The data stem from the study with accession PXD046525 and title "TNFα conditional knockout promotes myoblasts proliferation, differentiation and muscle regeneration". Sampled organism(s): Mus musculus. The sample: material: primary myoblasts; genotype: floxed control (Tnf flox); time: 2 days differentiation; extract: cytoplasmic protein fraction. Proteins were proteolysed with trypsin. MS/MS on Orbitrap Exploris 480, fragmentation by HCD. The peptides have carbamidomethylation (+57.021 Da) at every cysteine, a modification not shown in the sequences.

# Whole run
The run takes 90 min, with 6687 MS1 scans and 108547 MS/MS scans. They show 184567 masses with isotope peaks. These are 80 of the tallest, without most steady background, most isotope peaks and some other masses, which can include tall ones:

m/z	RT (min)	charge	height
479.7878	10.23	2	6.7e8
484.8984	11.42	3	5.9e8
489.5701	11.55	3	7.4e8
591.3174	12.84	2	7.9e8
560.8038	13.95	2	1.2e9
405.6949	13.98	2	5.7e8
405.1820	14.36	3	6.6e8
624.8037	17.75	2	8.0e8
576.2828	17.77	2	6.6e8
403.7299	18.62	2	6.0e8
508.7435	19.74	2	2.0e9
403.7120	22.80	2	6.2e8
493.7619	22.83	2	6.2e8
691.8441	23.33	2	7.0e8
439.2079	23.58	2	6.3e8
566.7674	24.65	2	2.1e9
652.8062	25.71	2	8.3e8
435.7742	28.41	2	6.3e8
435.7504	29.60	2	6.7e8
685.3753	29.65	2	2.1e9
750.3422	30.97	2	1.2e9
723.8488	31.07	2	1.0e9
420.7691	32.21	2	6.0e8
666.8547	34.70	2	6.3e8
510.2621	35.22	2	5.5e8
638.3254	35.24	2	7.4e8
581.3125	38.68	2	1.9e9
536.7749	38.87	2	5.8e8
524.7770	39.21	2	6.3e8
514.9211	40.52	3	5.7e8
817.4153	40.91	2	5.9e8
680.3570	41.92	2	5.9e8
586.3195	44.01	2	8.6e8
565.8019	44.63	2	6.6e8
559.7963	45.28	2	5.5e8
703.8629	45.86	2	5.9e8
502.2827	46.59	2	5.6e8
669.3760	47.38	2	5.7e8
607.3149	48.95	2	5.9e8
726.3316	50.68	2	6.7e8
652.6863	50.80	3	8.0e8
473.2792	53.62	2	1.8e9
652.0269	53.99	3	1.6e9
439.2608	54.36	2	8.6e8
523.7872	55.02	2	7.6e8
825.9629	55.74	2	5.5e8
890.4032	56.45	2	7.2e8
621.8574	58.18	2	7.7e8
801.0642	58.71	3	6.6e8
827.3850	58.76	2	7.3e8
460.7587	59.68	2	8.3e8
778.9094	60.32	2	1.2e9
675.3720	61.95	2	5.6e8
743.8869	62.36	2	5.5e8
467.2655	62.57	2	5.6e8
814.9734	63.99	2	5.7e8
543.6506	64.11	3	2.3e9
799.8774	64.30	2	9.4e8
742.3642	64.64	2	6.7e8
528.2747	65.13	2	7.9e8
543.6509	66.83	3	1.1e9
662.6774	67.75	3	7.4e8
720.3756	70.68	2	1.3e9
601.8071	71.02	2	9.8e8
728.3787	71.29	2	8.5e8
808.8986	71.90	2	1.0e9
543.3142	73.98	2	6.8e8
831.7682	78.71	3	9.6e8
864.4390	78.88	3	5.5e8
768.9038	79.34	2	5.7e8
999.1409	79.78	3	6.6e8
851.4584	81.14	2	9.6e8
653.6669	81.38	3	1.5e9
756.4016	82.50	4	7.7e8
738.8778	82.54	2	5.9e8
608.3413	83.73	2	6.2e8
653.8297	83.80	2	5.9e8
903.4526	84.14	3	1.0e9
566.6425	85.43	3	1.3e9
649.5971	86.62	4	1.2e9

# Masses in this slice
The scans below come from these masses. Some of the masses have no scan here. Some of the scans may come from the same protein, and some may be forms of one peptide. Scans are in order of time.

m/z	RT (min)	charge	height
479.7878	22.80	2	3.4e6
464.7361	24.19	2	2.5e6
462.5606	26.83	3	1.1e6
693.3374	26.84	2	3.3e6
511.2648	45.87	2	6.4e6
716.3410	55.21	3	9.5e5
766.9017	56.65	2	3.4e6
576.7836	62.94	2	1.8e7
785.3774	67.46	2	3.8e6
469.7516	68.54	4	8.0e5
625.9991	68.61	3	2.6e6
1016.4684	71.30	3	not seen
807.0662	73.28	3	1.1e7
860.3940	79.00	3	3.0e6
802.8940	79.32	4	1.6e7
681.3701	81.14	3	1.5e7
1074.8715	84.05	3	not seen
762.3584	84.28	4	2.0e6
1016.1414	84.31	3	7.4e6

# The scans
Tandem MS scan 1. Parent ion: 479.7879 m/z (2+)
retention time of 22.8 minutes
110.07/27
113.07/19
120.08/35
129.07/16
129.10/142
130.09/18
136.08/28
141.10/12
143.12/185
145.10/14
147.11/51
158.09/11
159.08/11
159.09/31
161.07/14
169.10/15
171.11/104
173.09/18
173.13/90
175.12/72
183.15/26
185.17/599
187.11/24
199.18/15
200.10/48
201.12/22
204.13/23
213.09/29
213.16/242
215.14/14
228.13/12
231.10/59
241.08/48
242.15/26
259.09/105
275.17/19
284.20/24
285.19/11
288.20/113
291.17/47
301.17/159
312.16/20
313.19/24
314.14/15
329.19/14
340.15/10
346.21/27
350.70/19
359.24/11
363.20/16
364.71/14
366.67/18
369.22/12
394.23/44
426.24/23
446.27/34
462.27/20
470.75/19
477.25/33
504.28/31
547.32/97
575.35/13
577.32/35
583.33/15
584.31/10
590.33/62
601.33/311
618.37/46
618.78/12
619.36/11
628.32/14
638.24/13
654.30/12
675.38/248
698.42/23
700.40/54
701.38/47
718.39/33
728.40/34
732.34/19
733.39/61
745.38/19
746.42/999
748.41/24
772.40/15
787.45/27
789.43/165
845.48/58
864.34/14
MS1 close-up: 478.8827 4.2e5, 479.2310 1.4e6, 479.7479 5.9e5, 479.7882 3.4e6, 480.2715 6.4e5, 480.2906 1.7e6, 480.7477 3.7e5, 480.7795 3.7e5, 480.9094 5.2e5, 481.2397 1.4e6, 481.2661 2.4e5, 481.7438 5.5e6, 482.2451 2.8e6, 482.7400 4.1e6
Explained peaks: 175.12: y1 +R | 359.24: y3 +IA | 446.27: y4 +S | 547.32: y5 +T | 675.38: y7 +GA | 746.42: y8 +A | 845.48: y9 +V | 213.16: b2 +LV | 284.20: b3 +A | 158.09: y1-NH3 | 601.33: y6-NH3 | 301.17: y6-NH3^2 | 329.19: y7-H2O^2 | 728.40: y8-H2O | 364.71: y8-H2O^2 | 185.17: a2 | 129.07: int(AG) | 143.12: int(VA-CO) | 145.10: int(AT-CO) | 171.11: int(VA) | 173.09: int(AT) | 173.13: int(SI-CO) | 200.10: int(AGA) | 201.12: int(SI) | 228.13: int(VAG)
Rank 1: LVAGATSIAR
Conf.: 0.99
Source protein: Vinculin (Vcl, Q64727)

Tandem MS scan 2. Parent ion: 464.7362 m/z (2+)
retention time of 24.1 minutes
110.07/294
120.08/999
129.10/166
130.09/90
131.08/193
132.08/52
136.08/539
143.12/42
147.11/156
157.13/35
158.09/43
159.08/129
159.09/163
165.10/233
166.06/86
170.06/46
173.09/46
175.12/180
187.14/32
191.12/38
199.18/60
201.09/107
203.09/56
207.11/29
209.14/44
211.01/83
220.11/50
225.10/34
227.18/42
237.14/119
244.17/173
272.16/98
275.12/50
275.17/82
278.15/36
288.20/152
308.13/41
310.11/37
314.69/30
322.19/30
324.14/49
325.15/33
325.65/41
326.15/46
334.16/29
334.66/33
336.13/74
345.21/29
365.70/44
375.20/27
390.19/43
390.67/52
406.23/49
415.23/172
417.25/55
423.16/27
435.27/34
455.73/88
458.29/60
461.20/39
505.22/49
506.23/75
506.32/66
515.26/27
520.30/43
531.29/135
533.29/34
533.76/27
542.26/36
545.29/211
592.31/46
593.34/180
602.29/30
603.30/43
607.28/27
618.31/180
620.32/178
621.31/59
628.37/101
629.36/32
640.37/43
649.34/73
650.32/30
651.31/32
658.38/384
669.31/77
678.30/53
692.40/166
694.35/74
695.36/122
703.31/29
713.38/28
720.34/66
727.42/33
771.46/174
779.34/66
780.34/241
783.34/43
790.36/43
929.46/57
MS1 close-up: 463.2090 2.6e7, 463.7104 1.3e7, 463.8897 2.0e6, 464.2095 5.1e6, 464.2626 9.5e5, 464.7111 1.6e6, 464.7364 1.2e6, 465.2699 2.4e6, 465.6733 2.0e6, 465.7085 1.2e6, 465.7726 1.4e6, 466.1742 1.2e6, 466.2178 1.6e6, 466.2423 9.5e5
Explained peaks: 175.12: y1 +R | 322.19: y2 +F | 435.27: y3 +L | 593.34: y5 +SA | 365.70: y6^2 +H | 336.13: b3 +[Gln->pyro-Glu]-QSH | 423.16: b4 +S | 158.09: y1-NH3 | 308.13: a3 | 455.73: precursor-H2O^2 | 110.07: Imm-H | 120.08: Imm-F
Rank 1: [Gln->pyro-Glu]-QSHSALFR
Conf.: 0.99
Source protein: H(+)/Cl(-) exchange transporter 7 (Clcn7, O70496)
Probably co-isolated: SAILEATPK, charge 2, m/z 465.27; its peaks: 147.11: y1 | 159.08: b2 | 244.17: y2 | 272.16: b3 | 345.21: y3 | 545.29: y5 | 658.38: y6 | 771.46: y7

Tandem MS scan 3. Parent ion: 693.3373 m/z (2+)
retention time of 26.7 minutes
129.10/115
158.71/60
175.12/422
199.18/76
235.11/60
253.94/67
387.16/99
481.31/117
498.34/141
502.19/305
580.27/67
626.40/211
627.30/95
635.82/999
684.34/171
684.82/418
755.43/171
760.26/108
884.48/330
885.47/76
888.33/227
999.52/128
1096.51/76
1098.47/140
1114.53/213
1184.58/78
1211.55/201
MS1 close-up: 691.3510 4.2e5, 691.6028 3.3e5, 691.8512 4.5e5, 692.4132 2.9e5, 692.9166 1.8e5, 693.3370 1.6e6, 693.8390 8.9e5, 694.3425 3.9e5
Explained peaks: 175.12: y1 +R | 498.34: y4 +PLL | 626.40: y6 +GA | 755.43: y7 +E | 884.48: y8 +E | 999.52: y9 +D | 1114.53: y10 +D | 635.82: y11^2 +R | 387.16: b3 +DRD | 502.19: b4 +D | 760.26: b6 +EE | 888.33: b8 +GA | 1098.47: b10 +PL | 1211.55: b11 +L | 481.31: y4-NH3 | 1096.51: y10-H2O | 627.30: y11-NH3^2 | 684.34: precursor-H2O^2 | 684.82: precursor-NH3^2
Rank 1: DRDDEEGAPLLR
Conf.: 0.99
Source protein: H(+)/Cl(-) exchange transporter 7 (Clcn7, O70496)

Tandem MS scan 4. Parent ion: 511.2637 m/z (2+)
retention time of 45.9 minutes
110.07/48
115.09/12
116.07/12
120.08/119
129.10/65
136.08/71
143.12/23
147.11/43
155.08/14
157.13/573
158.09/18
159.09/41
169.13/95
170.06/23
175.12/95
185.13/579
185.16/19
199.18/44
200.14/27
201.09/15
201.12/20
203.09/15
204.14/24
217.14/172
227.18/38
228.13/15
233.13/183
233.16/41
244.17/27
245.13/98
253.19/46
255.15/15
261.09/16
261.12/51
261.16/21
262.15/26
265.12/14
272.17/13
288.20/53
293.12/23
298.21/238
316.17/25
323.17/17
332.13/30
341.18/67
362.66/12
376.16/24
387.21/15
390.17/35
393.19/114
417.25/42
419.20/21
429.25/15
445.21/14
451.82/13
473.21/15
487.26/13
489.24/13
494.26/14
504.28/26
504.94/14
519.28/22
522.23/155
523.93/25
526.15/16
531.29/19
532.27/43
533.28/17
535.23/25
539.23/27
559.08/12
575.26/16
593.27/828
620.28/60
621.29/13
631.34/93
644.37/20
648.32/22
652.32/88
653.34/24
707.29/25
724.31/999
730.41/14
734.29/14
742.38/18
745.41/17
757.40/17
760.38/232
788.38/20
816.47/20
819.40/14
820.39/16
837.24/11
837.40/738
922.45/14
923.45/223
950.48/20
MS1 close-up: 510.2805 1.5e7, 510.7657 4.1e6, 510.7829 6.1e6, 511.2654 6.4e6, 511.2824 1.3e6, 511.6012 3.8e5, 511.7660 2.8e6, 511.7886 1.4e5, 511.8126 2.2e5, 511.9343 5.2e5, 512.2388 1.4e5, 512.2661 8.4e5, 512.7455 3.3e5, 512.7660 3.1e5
Explained peaks: 175.12: y1 +R | 262.15: y2 +S | 393.19: y3 +M | 522.23: y4 +E | 593.27: y5 +A | 724.31: y6 +M | 362.66: y6^2 | 837.40: y7 +L | 419.20: y7^2 | 950.48: y8 +L | 185.13: b2 +AL | 298.21: b3 +L | 429.25: b4 +M | 158.09: y1-NH3 | 376.16: y3-NH3 | 575.26: y5-H2O | 707.29: y6-NH3 | 157.13: a2 | 199.18: int(LL-CO) | 201.09: int(AE) | 203.09: int(MA) | 217.14: int(LM-CO) | 227.18: int(LL) | 245.13: int(LM) | 261.09: int(EM) | 316.17: int(LMA) | 332.13: int(MAE) | 445.21: int(LMAE)
Rank 1: ALLMAEMSR
Conf.: 0.99
Source protein: Vinculin (Vcl, Q64727)

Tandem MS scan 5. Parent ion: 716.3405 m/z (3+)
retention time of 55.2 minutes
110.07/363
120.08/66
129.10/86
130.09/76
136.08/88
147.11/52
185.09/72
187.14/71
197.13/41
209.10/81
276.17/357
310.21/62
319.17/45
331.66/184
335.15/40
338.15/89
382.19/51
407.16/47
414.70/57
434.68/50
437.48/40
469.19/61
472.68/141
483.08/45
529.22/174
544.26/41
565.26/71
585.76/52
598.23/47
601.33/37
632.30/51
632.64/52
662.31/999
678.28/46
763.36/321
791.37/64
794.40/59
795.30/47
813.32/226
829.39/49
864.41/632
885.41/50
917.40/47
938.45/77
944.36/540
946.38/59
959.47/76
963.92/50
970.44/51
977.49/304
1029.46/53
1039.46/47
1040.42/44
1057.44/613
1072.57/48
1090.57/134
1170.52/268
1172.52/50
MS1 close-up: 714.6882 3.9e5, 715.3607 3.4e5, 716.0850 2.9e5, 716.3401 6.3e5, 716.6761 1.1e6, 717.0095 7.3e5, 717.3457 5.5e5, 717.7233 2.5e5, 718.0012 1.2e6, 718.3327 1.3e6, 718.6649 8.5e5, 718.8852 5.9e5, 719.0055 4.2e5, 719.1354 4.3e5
Explained peaks: 276.17: y2 +TR | 565.26: y5 +SSD | 662.31: y6 +P | 331.66: y6^2 | 763.36: y7 +T | 382.19: y7^2 | 864.41: y8 +T | 977.49: y9 +L | 1090.57: y10 +I | 338.15: b3 +AEH | 469.19: b4 +M | 598.23: b5 +E | 813.32: b7 +TN | 407.16: b7^2 | 944.36: b8 +M | 472.68: b8^2 | 1057.44: b9 +L | 529.22: b9^2 | 1170.52: b10 +I | 585.76: b10^2 | 959.47: y9-H2O | 1072.57: y10-H2O | 795.30: b7-H2O | 1040.42: b9-NH3 | 1029.46: a9 | 185.09: int(PS) | 110.07: Imm-H
Rank 1: AEHMETNMLILTTPSSDTR
Conf.: 0.99
Source protein: Myosin phosphatase Rho-interacting protein (Mprip, P97434)

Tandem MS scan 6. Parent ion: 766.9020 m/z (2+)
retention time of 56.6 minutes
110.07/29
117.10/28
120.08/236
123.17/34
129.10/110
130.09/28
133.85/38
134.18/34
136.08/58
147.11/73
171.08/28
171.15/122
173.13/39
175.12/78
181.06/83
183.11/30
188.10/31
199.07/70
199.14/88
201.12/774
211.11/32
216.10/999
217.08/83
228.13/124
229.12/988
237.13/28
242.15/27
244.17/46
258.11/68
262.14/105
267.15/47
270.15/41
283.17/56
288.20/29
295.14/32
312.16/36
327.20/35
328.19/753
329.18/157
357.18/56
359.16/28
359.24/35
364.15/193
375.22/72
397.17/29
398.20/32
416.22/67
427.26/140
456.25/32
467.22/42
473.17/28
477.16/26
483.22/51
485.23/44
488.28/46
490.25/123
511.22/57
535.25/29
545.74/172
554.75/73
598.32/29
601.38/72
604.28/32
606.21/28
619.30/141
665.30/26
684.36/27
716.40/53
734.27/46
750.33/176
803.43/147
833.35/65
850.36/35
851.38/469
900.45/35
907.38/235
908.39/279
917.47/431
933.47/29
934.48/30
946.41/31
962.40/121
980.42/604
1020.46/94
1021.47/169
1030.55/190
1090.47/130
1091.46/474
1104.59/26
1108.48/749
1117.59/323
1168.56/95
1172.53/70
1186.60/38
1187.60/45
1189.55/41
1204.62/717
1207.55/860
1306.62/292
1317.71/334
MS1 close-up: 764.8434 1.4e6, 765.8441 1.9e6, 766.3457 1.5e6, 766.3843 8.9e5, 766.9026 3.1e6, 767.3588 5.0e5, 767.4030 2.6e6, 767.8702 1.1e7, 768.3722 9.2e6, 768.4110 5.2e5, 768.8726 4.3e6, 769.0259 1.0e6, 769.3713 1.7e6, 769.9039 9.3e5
Explained peaks: 175.12: y1 +R | 288.20: y2 +L | 359.24: y3 +A | 488.28: y4 +E | 716.40: y6 +DI | 803.43: y7 +S | 917.47: y8 +N | 1030.55: y9 +I | 1117.59: y10 +S | 1204.62: y11 +S | 1317.71: y12 +I | 216.10: b2 +SQ | 329.18: b3 +I | 416.22: b4 +S | 900.45: y8-NH3 | 1186.60: y11-H2O | 1187.60: y11-NH3 | 199.07: b2-NH3 | 312.16: b3-NH3 | 398.20: b4-H2O | 485.23: b5-H2O | 598.32: b6-H2O | 188.10: a2 | 427.26: int(IEAL)
Rank 1: SQISSINSDIEALR
Conf.: 0.99
Source protein: Myosin phosphatase Rho-interacting protein (Mprip, P97434)
Probably co-isolated: TDFFIGGEEGMAEK, charge 2, m/z 765.84; its peaks: 147.11: y1 | 364.15: b3 | 511.22: b4 | 535.25: y5 | 850.36: y8 | 907.38: y9

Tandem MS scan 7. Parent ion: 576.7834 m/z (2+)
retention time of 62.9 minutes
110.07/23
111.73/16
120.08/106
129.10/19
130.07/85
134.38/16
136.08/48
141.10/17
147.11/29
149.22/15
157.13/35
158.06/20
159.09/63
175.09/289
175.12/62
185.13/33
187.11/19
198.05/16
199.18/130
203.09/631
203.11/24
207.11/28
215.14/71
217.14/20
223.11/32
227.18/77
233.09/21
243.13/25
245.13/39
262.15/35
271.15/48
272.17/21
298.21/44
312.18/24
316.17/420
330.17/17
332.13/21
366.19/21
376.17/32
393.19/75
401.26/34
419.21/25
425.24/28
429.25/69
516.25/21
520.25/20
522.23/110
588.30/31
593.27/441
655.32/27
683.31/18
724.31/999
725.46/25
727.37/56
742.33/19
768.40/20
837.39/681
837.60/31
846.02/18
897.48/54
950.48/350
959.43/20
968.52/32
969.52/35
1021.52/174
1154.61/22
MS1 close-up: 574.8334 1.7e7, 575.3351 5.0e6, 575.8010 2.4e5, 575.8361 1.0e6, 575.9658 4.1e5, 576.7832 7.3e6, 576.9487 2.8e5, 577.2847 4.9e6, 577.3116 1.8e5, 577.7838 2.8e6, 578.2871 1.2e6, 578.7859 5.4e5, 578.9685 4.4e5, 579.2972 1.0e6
Relative to scan 4, this peptide measures about 131.04 Da heavier. Recurring here: scan 4's y1, y2, y3, y4, y5, y6, y7 and y8. Shifted by that mass: that scan's b2 to 316.17 (b3 here), b3 to 429.25 (b4 here).
Explained peaks: 175.12: y1 +R | 262.15: y2 +S | 393.19: y3 +M | 522.23: y4 +E | 593.27: y5 +A | 724.31: y6 +M | 837.39: y7 +L | 950.48: y8 +L | 1021.52: y9 +A | 203.09: b2 +MA | 316.17: b3 +L | 429.25: b4 +L | 376.17: y3-NH3 | 175.09: a2 | 401.26: a4 | 157.13: int(AL-CO) | 185.13: int(AL) | 199.18: int(LL-CO) | 217.14: int(LM-CO) | 227.18: int(LL) | 245.13: int(LM) | 298.21: int(ALL) | 332.13: int(MAE)
Rank 1: MALLMAEMSR
Conf.: 0.99
Source protein: Vinculin (Vcl, Q64727)

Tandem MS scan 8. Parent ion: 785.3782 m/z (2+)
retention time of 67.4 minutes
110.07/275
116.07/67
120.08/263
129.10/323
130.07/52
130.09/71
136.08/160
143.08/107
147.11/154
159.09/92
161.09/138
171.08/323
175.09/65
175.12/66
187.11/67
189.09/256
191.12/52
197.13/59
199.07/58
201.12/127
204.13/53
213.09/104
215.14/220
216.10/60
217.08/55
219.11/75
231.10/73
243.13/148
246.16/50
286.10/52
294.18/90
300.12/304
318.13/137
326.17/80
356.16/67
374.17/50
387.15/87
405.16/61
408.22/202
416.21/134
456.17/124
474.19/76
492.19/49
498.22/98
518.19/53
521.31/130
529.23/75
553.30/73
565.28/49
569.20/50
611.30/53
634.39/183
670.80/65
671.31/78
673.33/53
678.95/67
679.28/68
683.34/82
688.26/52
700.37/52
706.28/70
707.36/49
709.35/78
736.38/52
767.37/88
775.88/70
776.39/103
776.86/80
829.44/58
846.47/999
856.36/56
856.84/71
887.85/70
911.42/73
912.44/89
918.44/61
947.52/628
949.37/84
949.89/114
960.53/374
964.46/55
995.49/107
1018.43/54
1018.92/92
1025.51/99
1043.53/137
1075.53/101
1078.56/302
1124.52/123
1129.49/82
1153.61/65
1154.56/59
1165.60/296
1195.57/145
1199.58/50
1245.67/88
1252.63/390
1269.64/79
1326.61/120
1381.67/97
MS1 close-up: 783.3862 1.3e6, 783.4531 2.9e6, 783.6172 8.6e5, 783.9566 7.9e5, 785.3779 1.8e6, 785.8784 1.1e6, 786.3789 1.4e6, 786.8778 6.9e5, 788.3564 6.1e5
Explained peaks: 147.11: y1 +K | 294.18: y2 +F | 408.22: y3 +N | 521.31: y4 +L | 634.39: y5 +L | 846.47: y7 +PD | 947.52: y8 +T | 1078.56: y9 +M | 1165.60: y10 +S | 1252.63: y11 +S | 1381.67: y12 +E | 189.09: b2 +ST | 318.13: b3 +E | 405.16: b4 +S | 492.19: b5 +S | 129.10: y1-H2O | 130.09: y1-NH3 | 171.08: b2-H2O | 300.12: b3-H2O | 387.15: b4-H2O | 474.19: b5-H2O | 706.28: b7-H2O | 161.09: a2 | 776.86: precursor-NH3^2 | 199.07: int(ES-H2O) | 213.09: int(PD) | 217.08: int(ES) | 231.10: int(TE) | 326.17: int(PDL) | 553.30: int(PDLLN) | 700.37: int(PDLLNF) | 120.08: Imm-F
Rank 1: STESSMTPDLLNFK
Conf.: 0.99
Source protein: Myosin phosphatase Rho-interacting protein (Mprip, P97434)

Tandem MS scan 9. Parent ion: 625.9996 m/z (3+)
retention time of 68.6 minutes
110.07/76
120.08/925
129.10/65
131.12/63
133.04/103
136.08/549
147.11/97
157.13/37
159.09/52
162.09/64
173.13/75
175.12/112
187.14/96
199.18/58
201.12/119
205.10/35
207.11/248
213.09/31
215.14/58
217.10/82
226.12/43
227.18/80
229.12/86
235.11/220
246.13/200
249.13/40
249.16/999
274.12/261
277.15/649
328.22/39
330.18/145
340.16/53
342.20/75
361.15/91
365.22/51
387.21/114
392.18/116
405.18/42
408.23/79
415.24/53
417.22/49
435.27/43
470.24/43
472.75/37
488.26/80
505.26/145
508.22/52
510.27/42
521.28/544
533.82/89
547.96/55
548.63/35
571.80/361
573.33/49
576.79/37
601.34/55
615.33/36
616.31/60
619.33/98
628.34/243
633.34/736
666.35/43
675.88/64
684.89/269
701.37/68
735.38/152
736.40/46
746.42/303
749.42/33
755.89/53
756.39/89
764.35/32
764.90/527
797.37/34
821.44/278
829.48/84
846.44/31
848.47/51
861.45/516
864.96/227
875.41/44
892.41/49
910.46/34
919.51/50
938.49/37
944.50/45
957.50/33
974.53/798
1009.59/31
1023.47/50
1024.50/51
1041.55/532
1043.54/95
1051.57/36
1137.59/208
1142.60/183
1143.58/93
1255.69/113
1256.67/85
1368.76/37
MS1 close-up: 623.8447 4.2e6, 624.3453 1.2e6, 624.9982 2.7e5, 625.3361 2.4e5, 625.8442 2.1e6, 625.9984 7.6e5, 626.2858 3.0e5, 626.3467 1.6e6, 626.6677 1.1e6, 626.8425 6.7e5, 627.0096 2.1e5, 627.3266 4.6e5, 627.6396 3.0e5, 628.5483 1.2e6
Explained peaks: 175.12: y1 +R | 435.27: y3 +FI | 701.37: y5 +EH | 829.48: y6 +K | 415.24: y6^2 | 944.50: y7 +D | 472.75: y7^2 | 1041.55: y8 +P | 521.28: y8^2 | 1142.60: y9 +T | 571.80: y9^2 | 1255.69: y10 +L | 628.34: y10^2 | 1368.76: y11 +I | 684.89: y11^2 | 764.90: y12^2 +C | 510.27: y12^3 | 821.44: y13^2 +L | 547.96: y13^3 | 864.96: y14^2 +S | 235.11: b2 +FS | 508.22: b4 +LC | 619.33: y10-H2O^2 | 675.88: y11-H2O^2 | 755.89: y12-H2O^2 | 756.39: y12-NH3^2 | 217.10: b2-H2O | 330.18: b3-H2O | 207.11: a2 | 328.22: int(ILT) | 361.15: int(SLC) | 387.21: int(LCI) | 488.26: int(CILT) | 110.07: Imm-H | 120.08: Imm-F | 133.04: Imm-C(cam)
Rank 1: FSLCILTPDKEHFIR
Conf.: 0.99
Source protein: Myosin phosphatase Rho-interacting protein (Mprip, P97434)
Probably co-isolated: IYLDLPQNFK, charge 2, m/z 625.84; its peaks: 147.11: y1 | 277.15: b2 | 408.23: y3 | 505.26: b4 | 633.34: y5 | 746.42: y6 | 861.45: y7 | 957.50: b8 | 974.53: y8 | 1137.59: y9

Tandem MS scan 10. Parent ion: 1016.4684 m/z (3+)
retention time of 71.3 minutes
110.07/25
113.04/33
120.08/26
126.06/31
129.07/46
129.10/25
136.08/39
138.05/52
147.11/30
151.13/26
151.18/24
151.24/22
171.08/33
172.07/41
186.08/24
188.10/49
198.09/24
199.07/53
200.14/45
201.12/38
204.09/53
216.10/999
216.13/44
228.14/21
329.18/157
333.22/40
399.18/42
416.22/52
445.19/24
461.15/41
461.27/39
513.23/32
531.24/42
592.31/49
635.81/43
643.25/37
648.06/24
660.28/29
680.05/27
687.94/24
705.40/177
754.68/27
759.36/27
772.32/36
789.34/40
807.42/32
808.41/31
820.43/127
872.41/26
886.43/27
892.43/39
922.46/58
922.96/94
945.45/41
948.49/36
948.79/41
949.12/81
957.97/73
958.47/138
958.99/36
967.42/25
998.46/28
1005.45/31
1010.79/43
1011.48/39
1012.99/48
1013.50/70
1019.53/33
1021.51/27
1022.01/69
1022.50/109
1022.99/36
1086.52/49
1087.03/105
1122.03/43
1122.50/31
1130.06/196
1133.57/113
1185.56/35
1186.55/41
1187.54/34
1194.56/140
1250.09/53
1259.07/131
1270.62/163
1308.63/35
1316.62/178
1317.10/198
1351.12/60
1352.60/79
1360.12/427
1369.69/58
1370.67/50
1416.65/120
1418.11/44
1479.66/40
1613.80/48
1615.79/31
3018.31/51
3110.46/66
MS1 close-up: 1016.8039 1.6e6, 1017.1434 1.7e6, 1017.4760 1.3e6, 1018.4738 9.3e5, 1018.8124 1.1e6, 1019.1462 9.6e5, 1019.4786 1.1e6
Explained peaks: 147.11: y1 +K | 333.22: y3 +SV | 461.27: y4 +Q | 592.31: y5 +M | 705.40: y6 +L | 820.43: y7 +N[Deamidated] | 948.49: y8 +Q | 1019.53: y9 +A | 1133.57: y10 +N | 1270.62: y11 +H | 635.81: y11^2 | 1369.69: y12 +V | 1613.80: y14 +ML | 807.42: y14^2 | 922.46: y16^2 +TE | 957.97: y17^2 +A | 1022.01: y18^2 +Q | 1086.52: y19^2 +E | 1130.06: y20^2 +S | 1194.56: y21^2 +E | 1259.07: y22^2 +E | 1316.62: y23^2 +D | 1360.12: y24^2 +S | 1416.65: y25^2 +I | 216.10: b2 +TN | 329.18: b3 +I | 416.22: b4 +S | 531.24: b5 +D | 660.28: b6 +E | 789.34: b7 +E | 129.10: y1-H2O | 1012.99: y18-H2O^2 | 1013.50: y18-NH3^2 | 1185.56: y21-H2O^2 | 1250.09: y22-H2O^2 | 1351.12: y24-H2O^2 | 198.09: b2-H2O | 199.07: b2-NH3 | 399.18: b4-NH3 | 513.23: b5-H2O | 643.25: b6-NH3 | 188.10: a2 | 1010.79: precursor-NH3^3 | 200.14: int(NI-CO) | 201.12: int(IS) | 228.14: int(NI) | 445.19: int(ISDE) | 461.15: int(SDEE) | 110.07: Imm-H | 922.96: y16^2 isotope | 958.47: y17^2 isotope
Rank 1: TNISDEESEQATEMLVHNAQN[Deamidated]LMQSVK
Conf.: 0.99
Source protein: Vinculin (Vcl, Q64727)

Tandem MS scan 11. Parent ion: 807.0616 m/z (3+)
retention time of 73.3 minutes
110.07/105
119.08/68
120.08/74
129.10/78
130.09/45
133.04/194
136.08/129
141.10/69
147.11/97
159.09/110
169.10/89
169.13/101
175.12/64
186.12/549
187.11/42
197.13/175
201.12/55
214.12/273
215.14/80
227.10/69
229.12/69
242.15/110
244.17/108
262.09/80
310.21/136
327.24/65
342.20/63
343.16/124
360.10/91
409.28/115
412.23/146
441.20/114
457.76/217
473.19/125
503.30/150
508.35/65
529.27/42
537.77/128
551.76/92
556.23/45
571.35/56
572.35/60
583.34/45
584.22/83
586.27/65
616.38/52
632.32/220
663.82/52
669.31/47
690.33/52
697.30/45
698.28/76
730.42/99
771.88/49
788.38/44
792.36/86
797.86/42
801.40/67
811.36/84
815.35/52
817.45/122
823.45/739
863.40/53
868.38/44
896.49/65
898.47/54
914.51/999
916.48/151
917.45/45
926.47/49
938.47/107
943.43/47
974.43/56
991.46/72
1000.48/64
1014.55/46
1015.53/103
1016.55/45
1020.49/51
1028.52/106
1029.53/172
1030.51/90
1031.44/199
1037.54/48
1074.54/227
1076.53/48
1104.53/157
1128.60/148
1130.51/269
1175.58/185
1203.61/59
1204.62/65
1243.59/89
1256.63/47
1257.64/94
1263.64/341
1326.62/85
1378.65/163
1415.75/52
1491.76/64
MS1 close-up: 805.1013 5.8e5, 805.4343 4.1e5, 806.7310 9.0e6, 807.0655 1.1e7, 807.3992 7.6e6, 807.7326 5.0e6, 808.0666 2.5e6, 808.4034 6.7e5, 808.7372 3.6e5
Explained peaks: 147.11: y1 +K | 244.17: y2 +P | 823.45: y7 | 412.23: y7^2 | 938.47: y8 +D | 1037.54: y9 +V | 1263.64: y11 +PE | 632.32: y11^2 | 1491.76: y13 +LD | 214.12: b2 +NV | 343.16: b3 +E | 815.35: b7 | 129.10: y1-H2O | 130.09: y1-NH3 | 186.12: a2 | 342.20: int(VEL) | 360.10: int(DDE) | 441.20: int(DPEV) | 473.19: int(ELDD) | 110.07: Imm-H | 120.08: Imm-F
Rank 1: NVELDDELLDPEVDPPHTFPK
Conf.: 0.99
Source protein: H(+)/Cl(-) exchange transporter 7 (Clcn7, O70496)

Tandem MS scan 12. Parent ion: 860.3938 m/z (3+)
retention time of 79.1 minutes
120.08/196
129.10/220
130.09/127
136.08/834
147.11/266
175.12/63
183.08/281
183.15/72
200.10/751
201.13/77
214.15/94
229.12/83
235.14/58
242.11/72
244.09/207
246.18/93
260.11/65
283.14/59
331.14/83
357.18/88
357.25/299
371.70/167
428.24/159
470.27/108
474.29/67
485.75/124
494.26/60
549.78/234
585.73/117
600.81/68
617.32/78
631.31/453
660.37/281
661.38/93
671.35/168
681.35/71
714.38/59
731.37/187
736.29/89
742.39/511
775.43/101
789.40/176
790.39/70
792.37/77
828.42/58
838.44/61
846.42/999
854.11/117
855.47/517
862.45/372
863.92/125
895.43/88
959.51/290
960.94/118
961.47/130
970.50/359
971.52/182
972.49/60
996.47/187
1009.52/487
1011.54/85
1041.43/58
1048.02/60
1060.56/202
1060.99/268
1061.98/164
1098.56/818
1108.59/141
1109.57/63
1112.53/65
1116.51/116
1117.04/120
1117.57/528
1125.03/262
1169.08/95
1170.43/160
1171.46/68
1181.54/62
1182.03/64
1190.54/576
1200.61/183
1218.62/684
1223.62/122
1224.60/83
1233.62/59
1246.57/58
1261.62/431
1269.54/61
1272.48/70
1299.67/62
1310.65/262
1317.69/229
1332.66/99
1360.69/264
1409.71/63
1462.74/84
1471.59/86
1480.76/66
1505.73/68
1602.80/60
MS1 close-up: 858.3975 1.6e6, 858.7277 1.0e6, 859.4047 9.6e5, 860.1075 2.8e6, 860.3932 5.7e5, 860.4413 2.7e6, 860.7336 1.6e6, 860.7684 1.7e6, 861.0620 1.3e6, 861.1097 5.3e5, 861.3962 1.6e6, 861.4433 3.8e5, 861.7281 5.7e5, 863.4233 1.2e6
Explained peaks: 147.11: y1 +K | 357.25: y3 +PI | 775.43: y7 | 862.45: y8 +S | 1009.52: y9 +F | 1108.59: y10 +V | 1223.62: y11 +D | 1310.65: y12 +S | 1409.71: y13 +V | 895.43: y16^2 +TQE[Cation:Na] | 960.94: y17^2 +M | 996.47: y18^2 +A | 1060.99: y19^2 +E | 1125.03: y20^2 +Q | 1190.54: y21^2 +M | 200.10: b2 +AQ | 331.14: b3 +M | 1170.43: b10 | 1269.54: b11 +V | 1471.59: b13 +SD | 129.10: y1-H2O | 130.09: y1-NH3 | 1116.51: y20-NH3^2 | 1181.54: y21-H2O^2 | 1182.03: y21-NH3^2 | 183.08: b2-NH3 | 120.08: Imm-F
Rank 1: AQMQEAMTQEVSDVFSDTTTPIK, carrying a sodium ion in place of a proton (+21.982 Da) at an undetermined site
Conf.: 0.90
Source protein: Vinculin (Vcl, Q64727)

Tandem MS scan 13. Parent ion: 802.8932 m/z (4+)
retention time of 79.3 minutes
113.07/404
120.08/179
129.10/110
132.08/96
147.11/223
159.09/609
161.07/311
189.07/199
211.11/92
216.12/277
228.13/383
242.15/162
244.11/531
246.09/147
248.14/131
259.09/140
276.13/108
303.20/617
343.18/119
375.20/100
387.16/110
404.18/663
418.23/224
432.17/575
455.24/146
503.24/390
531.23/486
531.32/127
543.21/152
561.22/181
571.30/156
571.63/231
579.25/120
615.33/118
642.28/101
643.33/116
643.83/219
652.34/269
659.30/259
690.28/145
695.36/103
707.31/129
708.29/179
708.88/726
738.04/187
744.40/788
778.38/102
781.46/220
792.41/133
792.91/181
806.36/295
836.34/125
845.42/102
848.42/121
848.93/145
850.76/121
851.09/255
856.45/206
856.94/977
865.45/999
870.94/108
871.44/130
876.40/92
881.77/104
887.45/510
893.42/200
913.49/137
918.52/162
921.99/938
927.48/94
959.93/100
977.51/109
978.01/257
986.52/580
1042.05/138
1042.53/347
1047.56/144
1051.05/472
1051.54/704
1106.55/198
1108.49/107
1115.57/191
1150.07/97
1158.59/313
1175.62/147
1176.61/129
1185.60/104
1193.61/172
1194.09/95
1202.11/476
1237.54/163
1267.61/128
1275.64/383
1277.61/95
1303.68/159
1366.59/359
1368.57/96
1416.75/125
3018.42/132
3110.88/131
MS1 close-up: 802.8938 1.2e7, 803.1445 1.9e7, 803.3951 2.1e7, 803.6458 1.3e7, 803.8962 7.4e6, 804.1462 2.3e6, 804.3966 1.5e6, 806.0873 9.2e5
Explained peaks: 147.11: y1 +K | 303.20: y3 +GV | 418.23: y4 +D | 531.32: y5 +I | 781.46: y7 +HI | 918.52: y8 +H | 1047.56: y9 +E | 1175.62: y10 +Q | 1303.68: y11 +Q | 652.34: y11^2 | 1416.75: y12 +L | 708.88: y12^2 | 744.40: y13^2 +A | 865.45: y15^2 +QN | 921.99: y16^2 +L | 986.52: y17^2 +E | 1051.05: y18^2 +E | 1158.59: y20^2 +SQ | 1202.11: y21^2 +S | 1275.64: y22^2 +F | 850.76: y22^3 | 189.07: b2 +GM | 246.09: b3 +G | 432.17: b4 +W | 531.23: b5 +V | 659.30: b6 +Q | 806.36: b7 +F | 1108.49: b10 +SSQ | 1237.54: b11 +E | 1366.59: b12 +E | 893.42: b23^3 | 129.10: y1-H2O | 643.33: y11-H2O^2 | 643.83: y11-NH3^2 | 792.41: y14-H2O^2 | 792.91: y14-NH3^2 | 856.45: y15-H2O^2 | 856.94: y15-NH3^2 | 913.49: y16-NH3^2 | 977.51: y17-H2O^2 | 978.01: y17-NH3^2 | 1042.05: y18-H2O^2 | 1042.53: y18-NH3^2 | 1106.55: y19-NH3^2 | 1150.07: y20-NH3^2 | 1193.61: y21-NH3^2 | 642.28: b6-NH3 | 161.07: a2 | 404.18: a4 | 503.24: a5 | 228.13: int(VQ) | 242.15: int(LQ) | 244.11: int(GW) | 248.14: int(QF-CO) | 259.09: int(EE) | 276.13: int(QF) | 343.18: int(GWV) | 375.20: int(VQF) | 120.08: Imm-F | 159.09: Imm-W | 851.09: y22^3 isotope
Rank 1: GMGWVQFSSQEELQNALQQEHHIIDGVK
Conf.: 0.99
Source protein: SRA stem-loop-interacting RNA-binding protein, mitochondrial (Slirp, Q9D8T7)

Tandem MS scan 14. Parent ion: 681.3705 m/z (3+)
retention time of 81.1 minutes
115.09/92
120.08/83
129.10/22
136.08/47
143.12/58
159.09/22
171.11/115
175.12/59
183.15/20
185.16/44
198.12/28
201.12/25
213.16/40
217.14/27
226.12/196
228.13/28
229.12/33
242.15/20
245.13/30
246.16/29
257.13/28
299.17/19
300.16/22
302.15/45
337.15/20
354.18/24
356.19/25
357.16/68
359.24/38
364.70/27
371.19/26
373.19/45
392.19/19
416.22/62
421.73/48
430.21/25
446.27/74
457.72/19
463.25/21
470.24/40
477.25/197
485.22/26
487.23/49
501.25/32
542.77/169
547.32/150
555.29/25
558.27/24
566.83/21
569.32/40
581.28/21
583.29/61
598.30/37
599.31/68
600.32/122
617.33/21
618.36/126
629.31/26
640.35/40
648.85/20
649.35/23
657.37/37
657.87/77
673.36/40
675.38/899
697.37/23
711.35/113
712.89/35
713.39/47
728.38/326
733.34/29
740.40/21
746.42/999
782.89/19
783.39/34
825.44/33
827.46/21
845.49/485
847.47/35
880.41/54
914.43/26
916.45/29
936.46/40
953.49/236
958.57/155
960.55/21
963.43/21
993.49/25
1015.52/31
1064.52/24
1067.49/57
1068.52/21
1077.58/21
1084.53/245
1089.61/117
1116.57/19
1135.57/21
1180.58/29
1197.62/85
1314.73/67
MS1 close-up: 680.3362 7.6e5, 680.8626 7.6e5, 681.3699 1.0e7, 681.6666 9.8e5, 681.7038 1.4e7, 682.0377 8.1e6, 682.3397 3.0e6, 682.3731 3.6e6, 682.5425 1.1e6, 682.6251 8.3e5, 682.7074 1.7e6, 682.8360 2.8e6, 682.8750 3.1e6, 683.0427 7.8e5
Against scan 1, the neutral mass is about 1083.53 Da heavier. Shared peaks include that scan's y1, y3, y4, y5, y7, y8 and y9.
Explained peaks: 175.12: y1 +R | 246.16: y2 +A | 359.24: y3 +I | 446.27: y4 +S | 547.32: y5 +T | 618.36: y6 +A | 675.38: y7 +G | 746.42: y8 +A | 845.49: y9 +V | 958.57: y10 +L | 1089.61: y11 +M | 1314.73: y13 +PQ | 657.87: y13^2 | 171.11: b2 +VA | 302.15: b3 +M | 373.19: b4 +A | 487.23: b5 +N | 600.32: b6 +I | 728.38: b7 +Q | 953.49: b9 +PQ | 1084.53: b10 +M | 1197.62: b11 +L | 657.37: y7-H2O | 649.35: y13-NH3^2 | 712.89: y14-H2O^2 | 713.39: y14-NH3^2 | 583.29: b6-NH3 | 711.35: b7-NH3 | 936.46: b9-NH3 | 1067.49: b10-NH3 | 143.12: a2 | 185.16: int(LV-CO) | 198.12: int(QP-CO) | 201.12: int(SI) | 213.16: int(LV) | 217.14: int(ML-CO) | 226.12: int(QP) | 228.13: int(NI) | 242.15: int(IQ) | 245.13: int(ML) | 299.17: int(ANI) | 354.18: int(QPQ) | 356.19: int(NIQ) | 357.16: int(PQM) | 430.21: int(MANI) | 470.24: int(PQML) | 485.22: int(QPQM) | 569.32: int(PQMLV) | 640.35: int(PQMLVA)
Rank 1: VAMANIQPQMLVAGATSIAR
Conf.: 0.99
Source protein: Vinculin (Vcl, Q64727)

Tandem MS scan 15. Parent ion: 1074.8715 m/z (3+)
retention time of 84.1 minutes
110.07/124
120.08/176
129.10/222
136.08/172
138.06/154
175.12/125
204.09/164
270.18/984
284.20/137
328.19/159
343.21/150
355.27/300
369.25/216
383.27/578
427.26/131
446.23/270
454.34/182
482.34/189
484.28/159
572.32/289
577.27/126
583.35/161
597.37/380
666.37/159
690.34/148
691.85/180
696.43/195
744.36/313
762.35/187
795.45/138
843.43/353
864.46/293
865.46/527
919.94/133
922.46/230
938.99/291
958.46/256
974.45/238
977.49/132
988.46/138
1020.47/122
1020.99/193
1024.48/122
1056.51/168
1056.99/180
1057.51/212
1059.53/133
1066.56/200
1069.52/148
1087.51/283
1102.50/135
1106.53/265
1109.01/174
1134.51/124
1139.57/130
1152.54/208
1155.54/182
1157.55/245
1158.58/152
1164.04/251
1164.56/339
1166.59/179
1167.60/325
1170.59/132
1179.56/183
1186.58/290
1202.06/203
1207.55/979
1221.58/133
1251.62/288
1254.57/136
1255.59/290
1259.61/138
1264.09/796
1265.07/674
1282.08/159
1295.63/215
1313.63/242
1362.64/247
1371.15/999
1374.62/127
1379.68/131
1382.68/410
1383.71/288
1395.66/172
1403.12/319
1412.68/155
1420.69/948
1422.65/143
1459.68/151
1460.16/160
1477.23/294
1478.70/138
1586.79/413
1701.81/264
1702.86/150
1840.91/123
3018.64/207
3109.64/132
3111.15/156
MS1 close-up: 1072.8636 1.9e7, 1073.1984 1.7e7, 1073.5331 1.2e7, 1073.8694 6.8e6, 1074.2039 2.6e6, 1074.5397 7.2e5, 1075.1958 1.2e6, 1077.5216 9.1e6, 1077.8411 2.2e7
Explained peaks: 175.12: y1 +R | 343.21: y3 +PA | 572.32: y5 +TQ | 744.36: y7 +GD | 843.43: y8 +V | 958.46: y9 +D | 1087.51: y10 +E | 1186.58: y11 +V | 1382.68: y13 +PV | 691.85: y13^2 | 1586.79: y15 +GF | 1701.81: y16 +N[Deamidated] | 919.94: y17^2 +H | 1020.47: y19^2 +SN | 1106.53: y21^2 +TA | 1164.04: y22^2 +D | 1207.55: y23^2 +S | 1264.09: y24^2 +L | 1313.63: y25^2 +V | 1371.15: y26^2 +D | 1420.69: y27^2 +V | 1477.23: y28^2 +I | 270.18: b3 +VGI | 383.27: b4 +I | 482.34: b5 +V | 597.37: b6 +D | 696.43: b7 +V | 1840.91: b18 | 1155.54: y22-NH3^2 | 1255.59: y24-NH3^2 | 1362.64: y26-NH3^2 | 1059.53: b21-H2O^2 | 1259.61: b25-H2O^2 | 129.10: a2 | 355.27: a4 | 454.34: a5 | 284.20: int(GII) | 328.19: int(IVD) | 427.26: int(IVDV) | 110.07: Imm-H | 120.08: Imm-F
Rank 1: VGIIVDVLSDTASNHN[Deamidated]GFPVVEDVGDTQPAR
Conf.: 0.99
Source protein: H(+)/Cl(-) exchange transporter 7 (Clcn7, O70496)

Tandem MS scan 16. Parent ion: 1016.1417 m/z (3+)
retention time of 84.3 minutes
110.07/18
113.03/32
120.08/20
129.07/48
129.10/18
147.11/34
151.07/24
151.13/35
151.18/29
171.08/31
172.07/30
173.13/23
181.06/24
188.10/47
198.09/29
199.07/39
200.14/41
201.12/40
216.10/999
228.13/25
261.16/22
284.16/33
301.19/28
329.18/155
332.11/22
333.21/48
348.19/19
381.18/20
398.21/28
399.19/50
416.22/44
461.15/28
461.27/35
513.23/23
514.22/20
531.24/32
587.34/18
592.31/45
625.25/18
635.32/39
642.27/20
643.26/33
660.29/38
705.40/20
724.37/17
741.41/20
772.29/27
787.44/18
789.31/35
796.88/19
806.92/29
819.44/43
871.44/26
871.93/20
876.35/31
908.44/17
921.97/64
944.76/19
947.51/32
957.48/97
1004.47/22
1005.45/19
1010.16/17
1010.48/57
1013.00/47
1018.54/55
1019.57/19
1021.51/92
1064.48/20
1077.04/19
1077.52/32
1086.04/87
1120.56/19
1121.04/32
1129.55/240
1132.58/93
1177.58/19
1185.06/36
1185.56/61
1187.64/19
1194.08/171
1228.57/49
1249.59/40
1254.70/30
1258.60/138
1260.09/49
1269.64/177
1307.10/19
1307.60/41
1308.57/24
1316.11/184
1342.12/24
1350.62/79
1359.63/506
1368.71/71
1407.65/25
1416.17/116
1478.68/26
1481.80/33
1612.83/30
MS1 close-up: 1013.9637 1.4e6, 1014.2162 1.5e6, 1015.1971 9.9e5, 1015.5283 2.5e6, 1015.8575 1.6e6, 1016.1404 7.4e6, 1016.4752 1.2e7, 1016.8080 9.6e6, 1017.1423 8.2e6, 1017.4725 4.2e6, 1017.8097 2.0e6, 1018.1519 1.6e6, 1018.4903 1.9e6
Relative to scan 10, the neutral mass is about 0.98 Da lighter. Recurring here: that scan's b4, b5, b6, y1, y3, y4, y5 and y6. Moved by the same mass: scan 10's y7 to 819.44, y8 to 947.51, y9 to 1018.54, y10 to 1132.58, y11 to 1269.64.
Explained peaks: 147.11: y1 +K | 333.21: y3 +SV | 461.27: y4 +Q | 592.31: y5 +M | 705.40: y6 +L | 819.44: y7 +N | 947.51: y8 +Q | 1018.54: y9 +A | 1132.58: y10 +N | 1269.64: y11 +H | 635.32: y11^2 | 1368.71: y12 +V | 1481.80: y13 +L | 741.41: y13^2 | 1612.83: y14 +M | 806.92: y14^2 | 871.44: y15^2 +E | 921.97: y16^2 +T | 957.48: y17^2 +A | 1021.51: y18^2 +Q | 1086.04: y19^2 +E | 1129.55: y20^2 +S | 1194.08: y21^2 +E | 1258.60: y22^2 +E | 1316.11: y23^2 +D | 1359.63: y24^2 +S | 1416.17: y25^2 +I | 216.10: b2 +TN | 329.18: b3 +I | 416.22: b4 +S | 531.24: b5 +D | 660.29: b6 +E | 789.31: b7 +E | 129.10: y1-H2O | 1013.00: y18-NH3^2 | 1077.04: y19-H2O^2 | 1077.52: y19-NH3^2 | 1120.56: y20-H2O^2 | 1121.04: y20-NH3^2 | 1185.06: y21-H2O^2 | 1185.56: y21-NH3^2 | 1249.59: y22-H2O^2 | 1307.10: y23-H2O^2 | 1307.60: y23-NH3^2 | 1350.62: y24-H2O^2 | 1407.65: y25-NH3^2 | 198.09: b2-H2O | 199.07: b2-NH3 | 398.21: b4-H2O | 399.19: b4-NH3 | 513.23: b5-H2O | 514.22: b5-NH3 | 642.27: b6-H2O | 643.26: b6-NH3 | 772.29: b7-NH3 | 188.10: a2 | 301.19: a3 | 1010.16: precursor-H2O^3 | 1010.48: precursor-NH3^3 | 173.13: int(IS-CO) | 200.14: int(NI-CO) | 201.12: int(IS) | 228.13: int(NI) | 332.11: int(SDE) | 461.15: int(SDEE) | 110.07: Imm-H
Rank 1: TNISDEESEQATEMLVHNAQNLMQSVK
Conf.: 0.99
Source protein: Vinculin (Vcl, Q64727)

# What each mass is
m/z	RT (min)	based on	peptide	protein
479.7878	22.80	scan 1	LVAGATSIAR	Vcl
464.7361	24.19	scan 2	[Gln->pyro-Glu]-QSHSALFR	Clcn7
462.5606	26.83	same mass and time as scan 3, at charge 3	DRDDEEGAPLLR	Clcn7
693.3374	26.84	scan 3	DRDDEEGAPLLR	Clcn7
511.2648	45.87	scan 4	ALLMAEMSR	Vcl
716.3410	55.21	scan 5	AEHMETNMLILTTPSSDTR	Mprip
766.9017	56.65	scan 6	SQISSINSDIEALR	Mprip
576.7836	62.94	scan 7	MALLMAEMSR	Vcl
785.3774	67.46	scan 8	STESSMTPDLLNFK	Mprip
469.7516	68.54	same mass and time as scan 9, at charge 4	FSLCILTPDKEHFIR	Mprip
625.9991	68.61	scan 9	FSLCILTPDKEHFIR	Mprip
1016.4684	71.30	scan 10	TNISDEESEQATEMLVHNAQN[Deamidated]LMQSVK	Vcl
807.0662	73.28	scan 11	NVELDDELLDPEVDPPHTFPK	Clcn7
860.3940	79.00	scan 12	AQMQEAMTQEVSDVFSDTTTPIK with a sodium ion in place of a proton (+21.982 Da); the site is not settled	Vcl
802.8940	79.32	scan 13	GMGWVQFSSQEELQNALQQEHHIIDGVK	Slirp
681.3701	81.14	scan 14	VAMANIQPQMLVAGATSIAR	Vcl
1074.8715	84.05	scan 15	VGIIVDVLSDTASNHN[Deamidated]GFPVVEDVGDTQPAR	Clcn7
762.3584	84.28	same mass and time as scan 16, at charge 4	TNISDEESEQATEMLVHNAQNLMQSVK	Vcl
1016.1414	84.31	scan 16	TNISDEESEQATEMLVHNAQNLMQSVK	Vcl

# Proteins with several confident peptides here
- Scans 1, 4, 7, 10, 12, 14 and 16: 6 peptides of Vinculin (Vcl, Q64727). These scans cover residues 585-607, 739-758, 926-935 and 1009-1035 of its 1066 residues.
- Scans 2, 3, 11 and 15: 4 peptides of H(+)/Cl(-) exchange transporter 7 (Clcn7, O70496). These scans cover residues 14-25, 46-53, 59-79 and 642-672 of its 803 residues.
- Scans 5, 6, 8 and 9: 4 peptides of Myosin phosphatase Rho-interacting protein (Mprip, P97434). These scans cover residues 117-131, 315-333, 376-389 and 792-805 of its 1024 residues.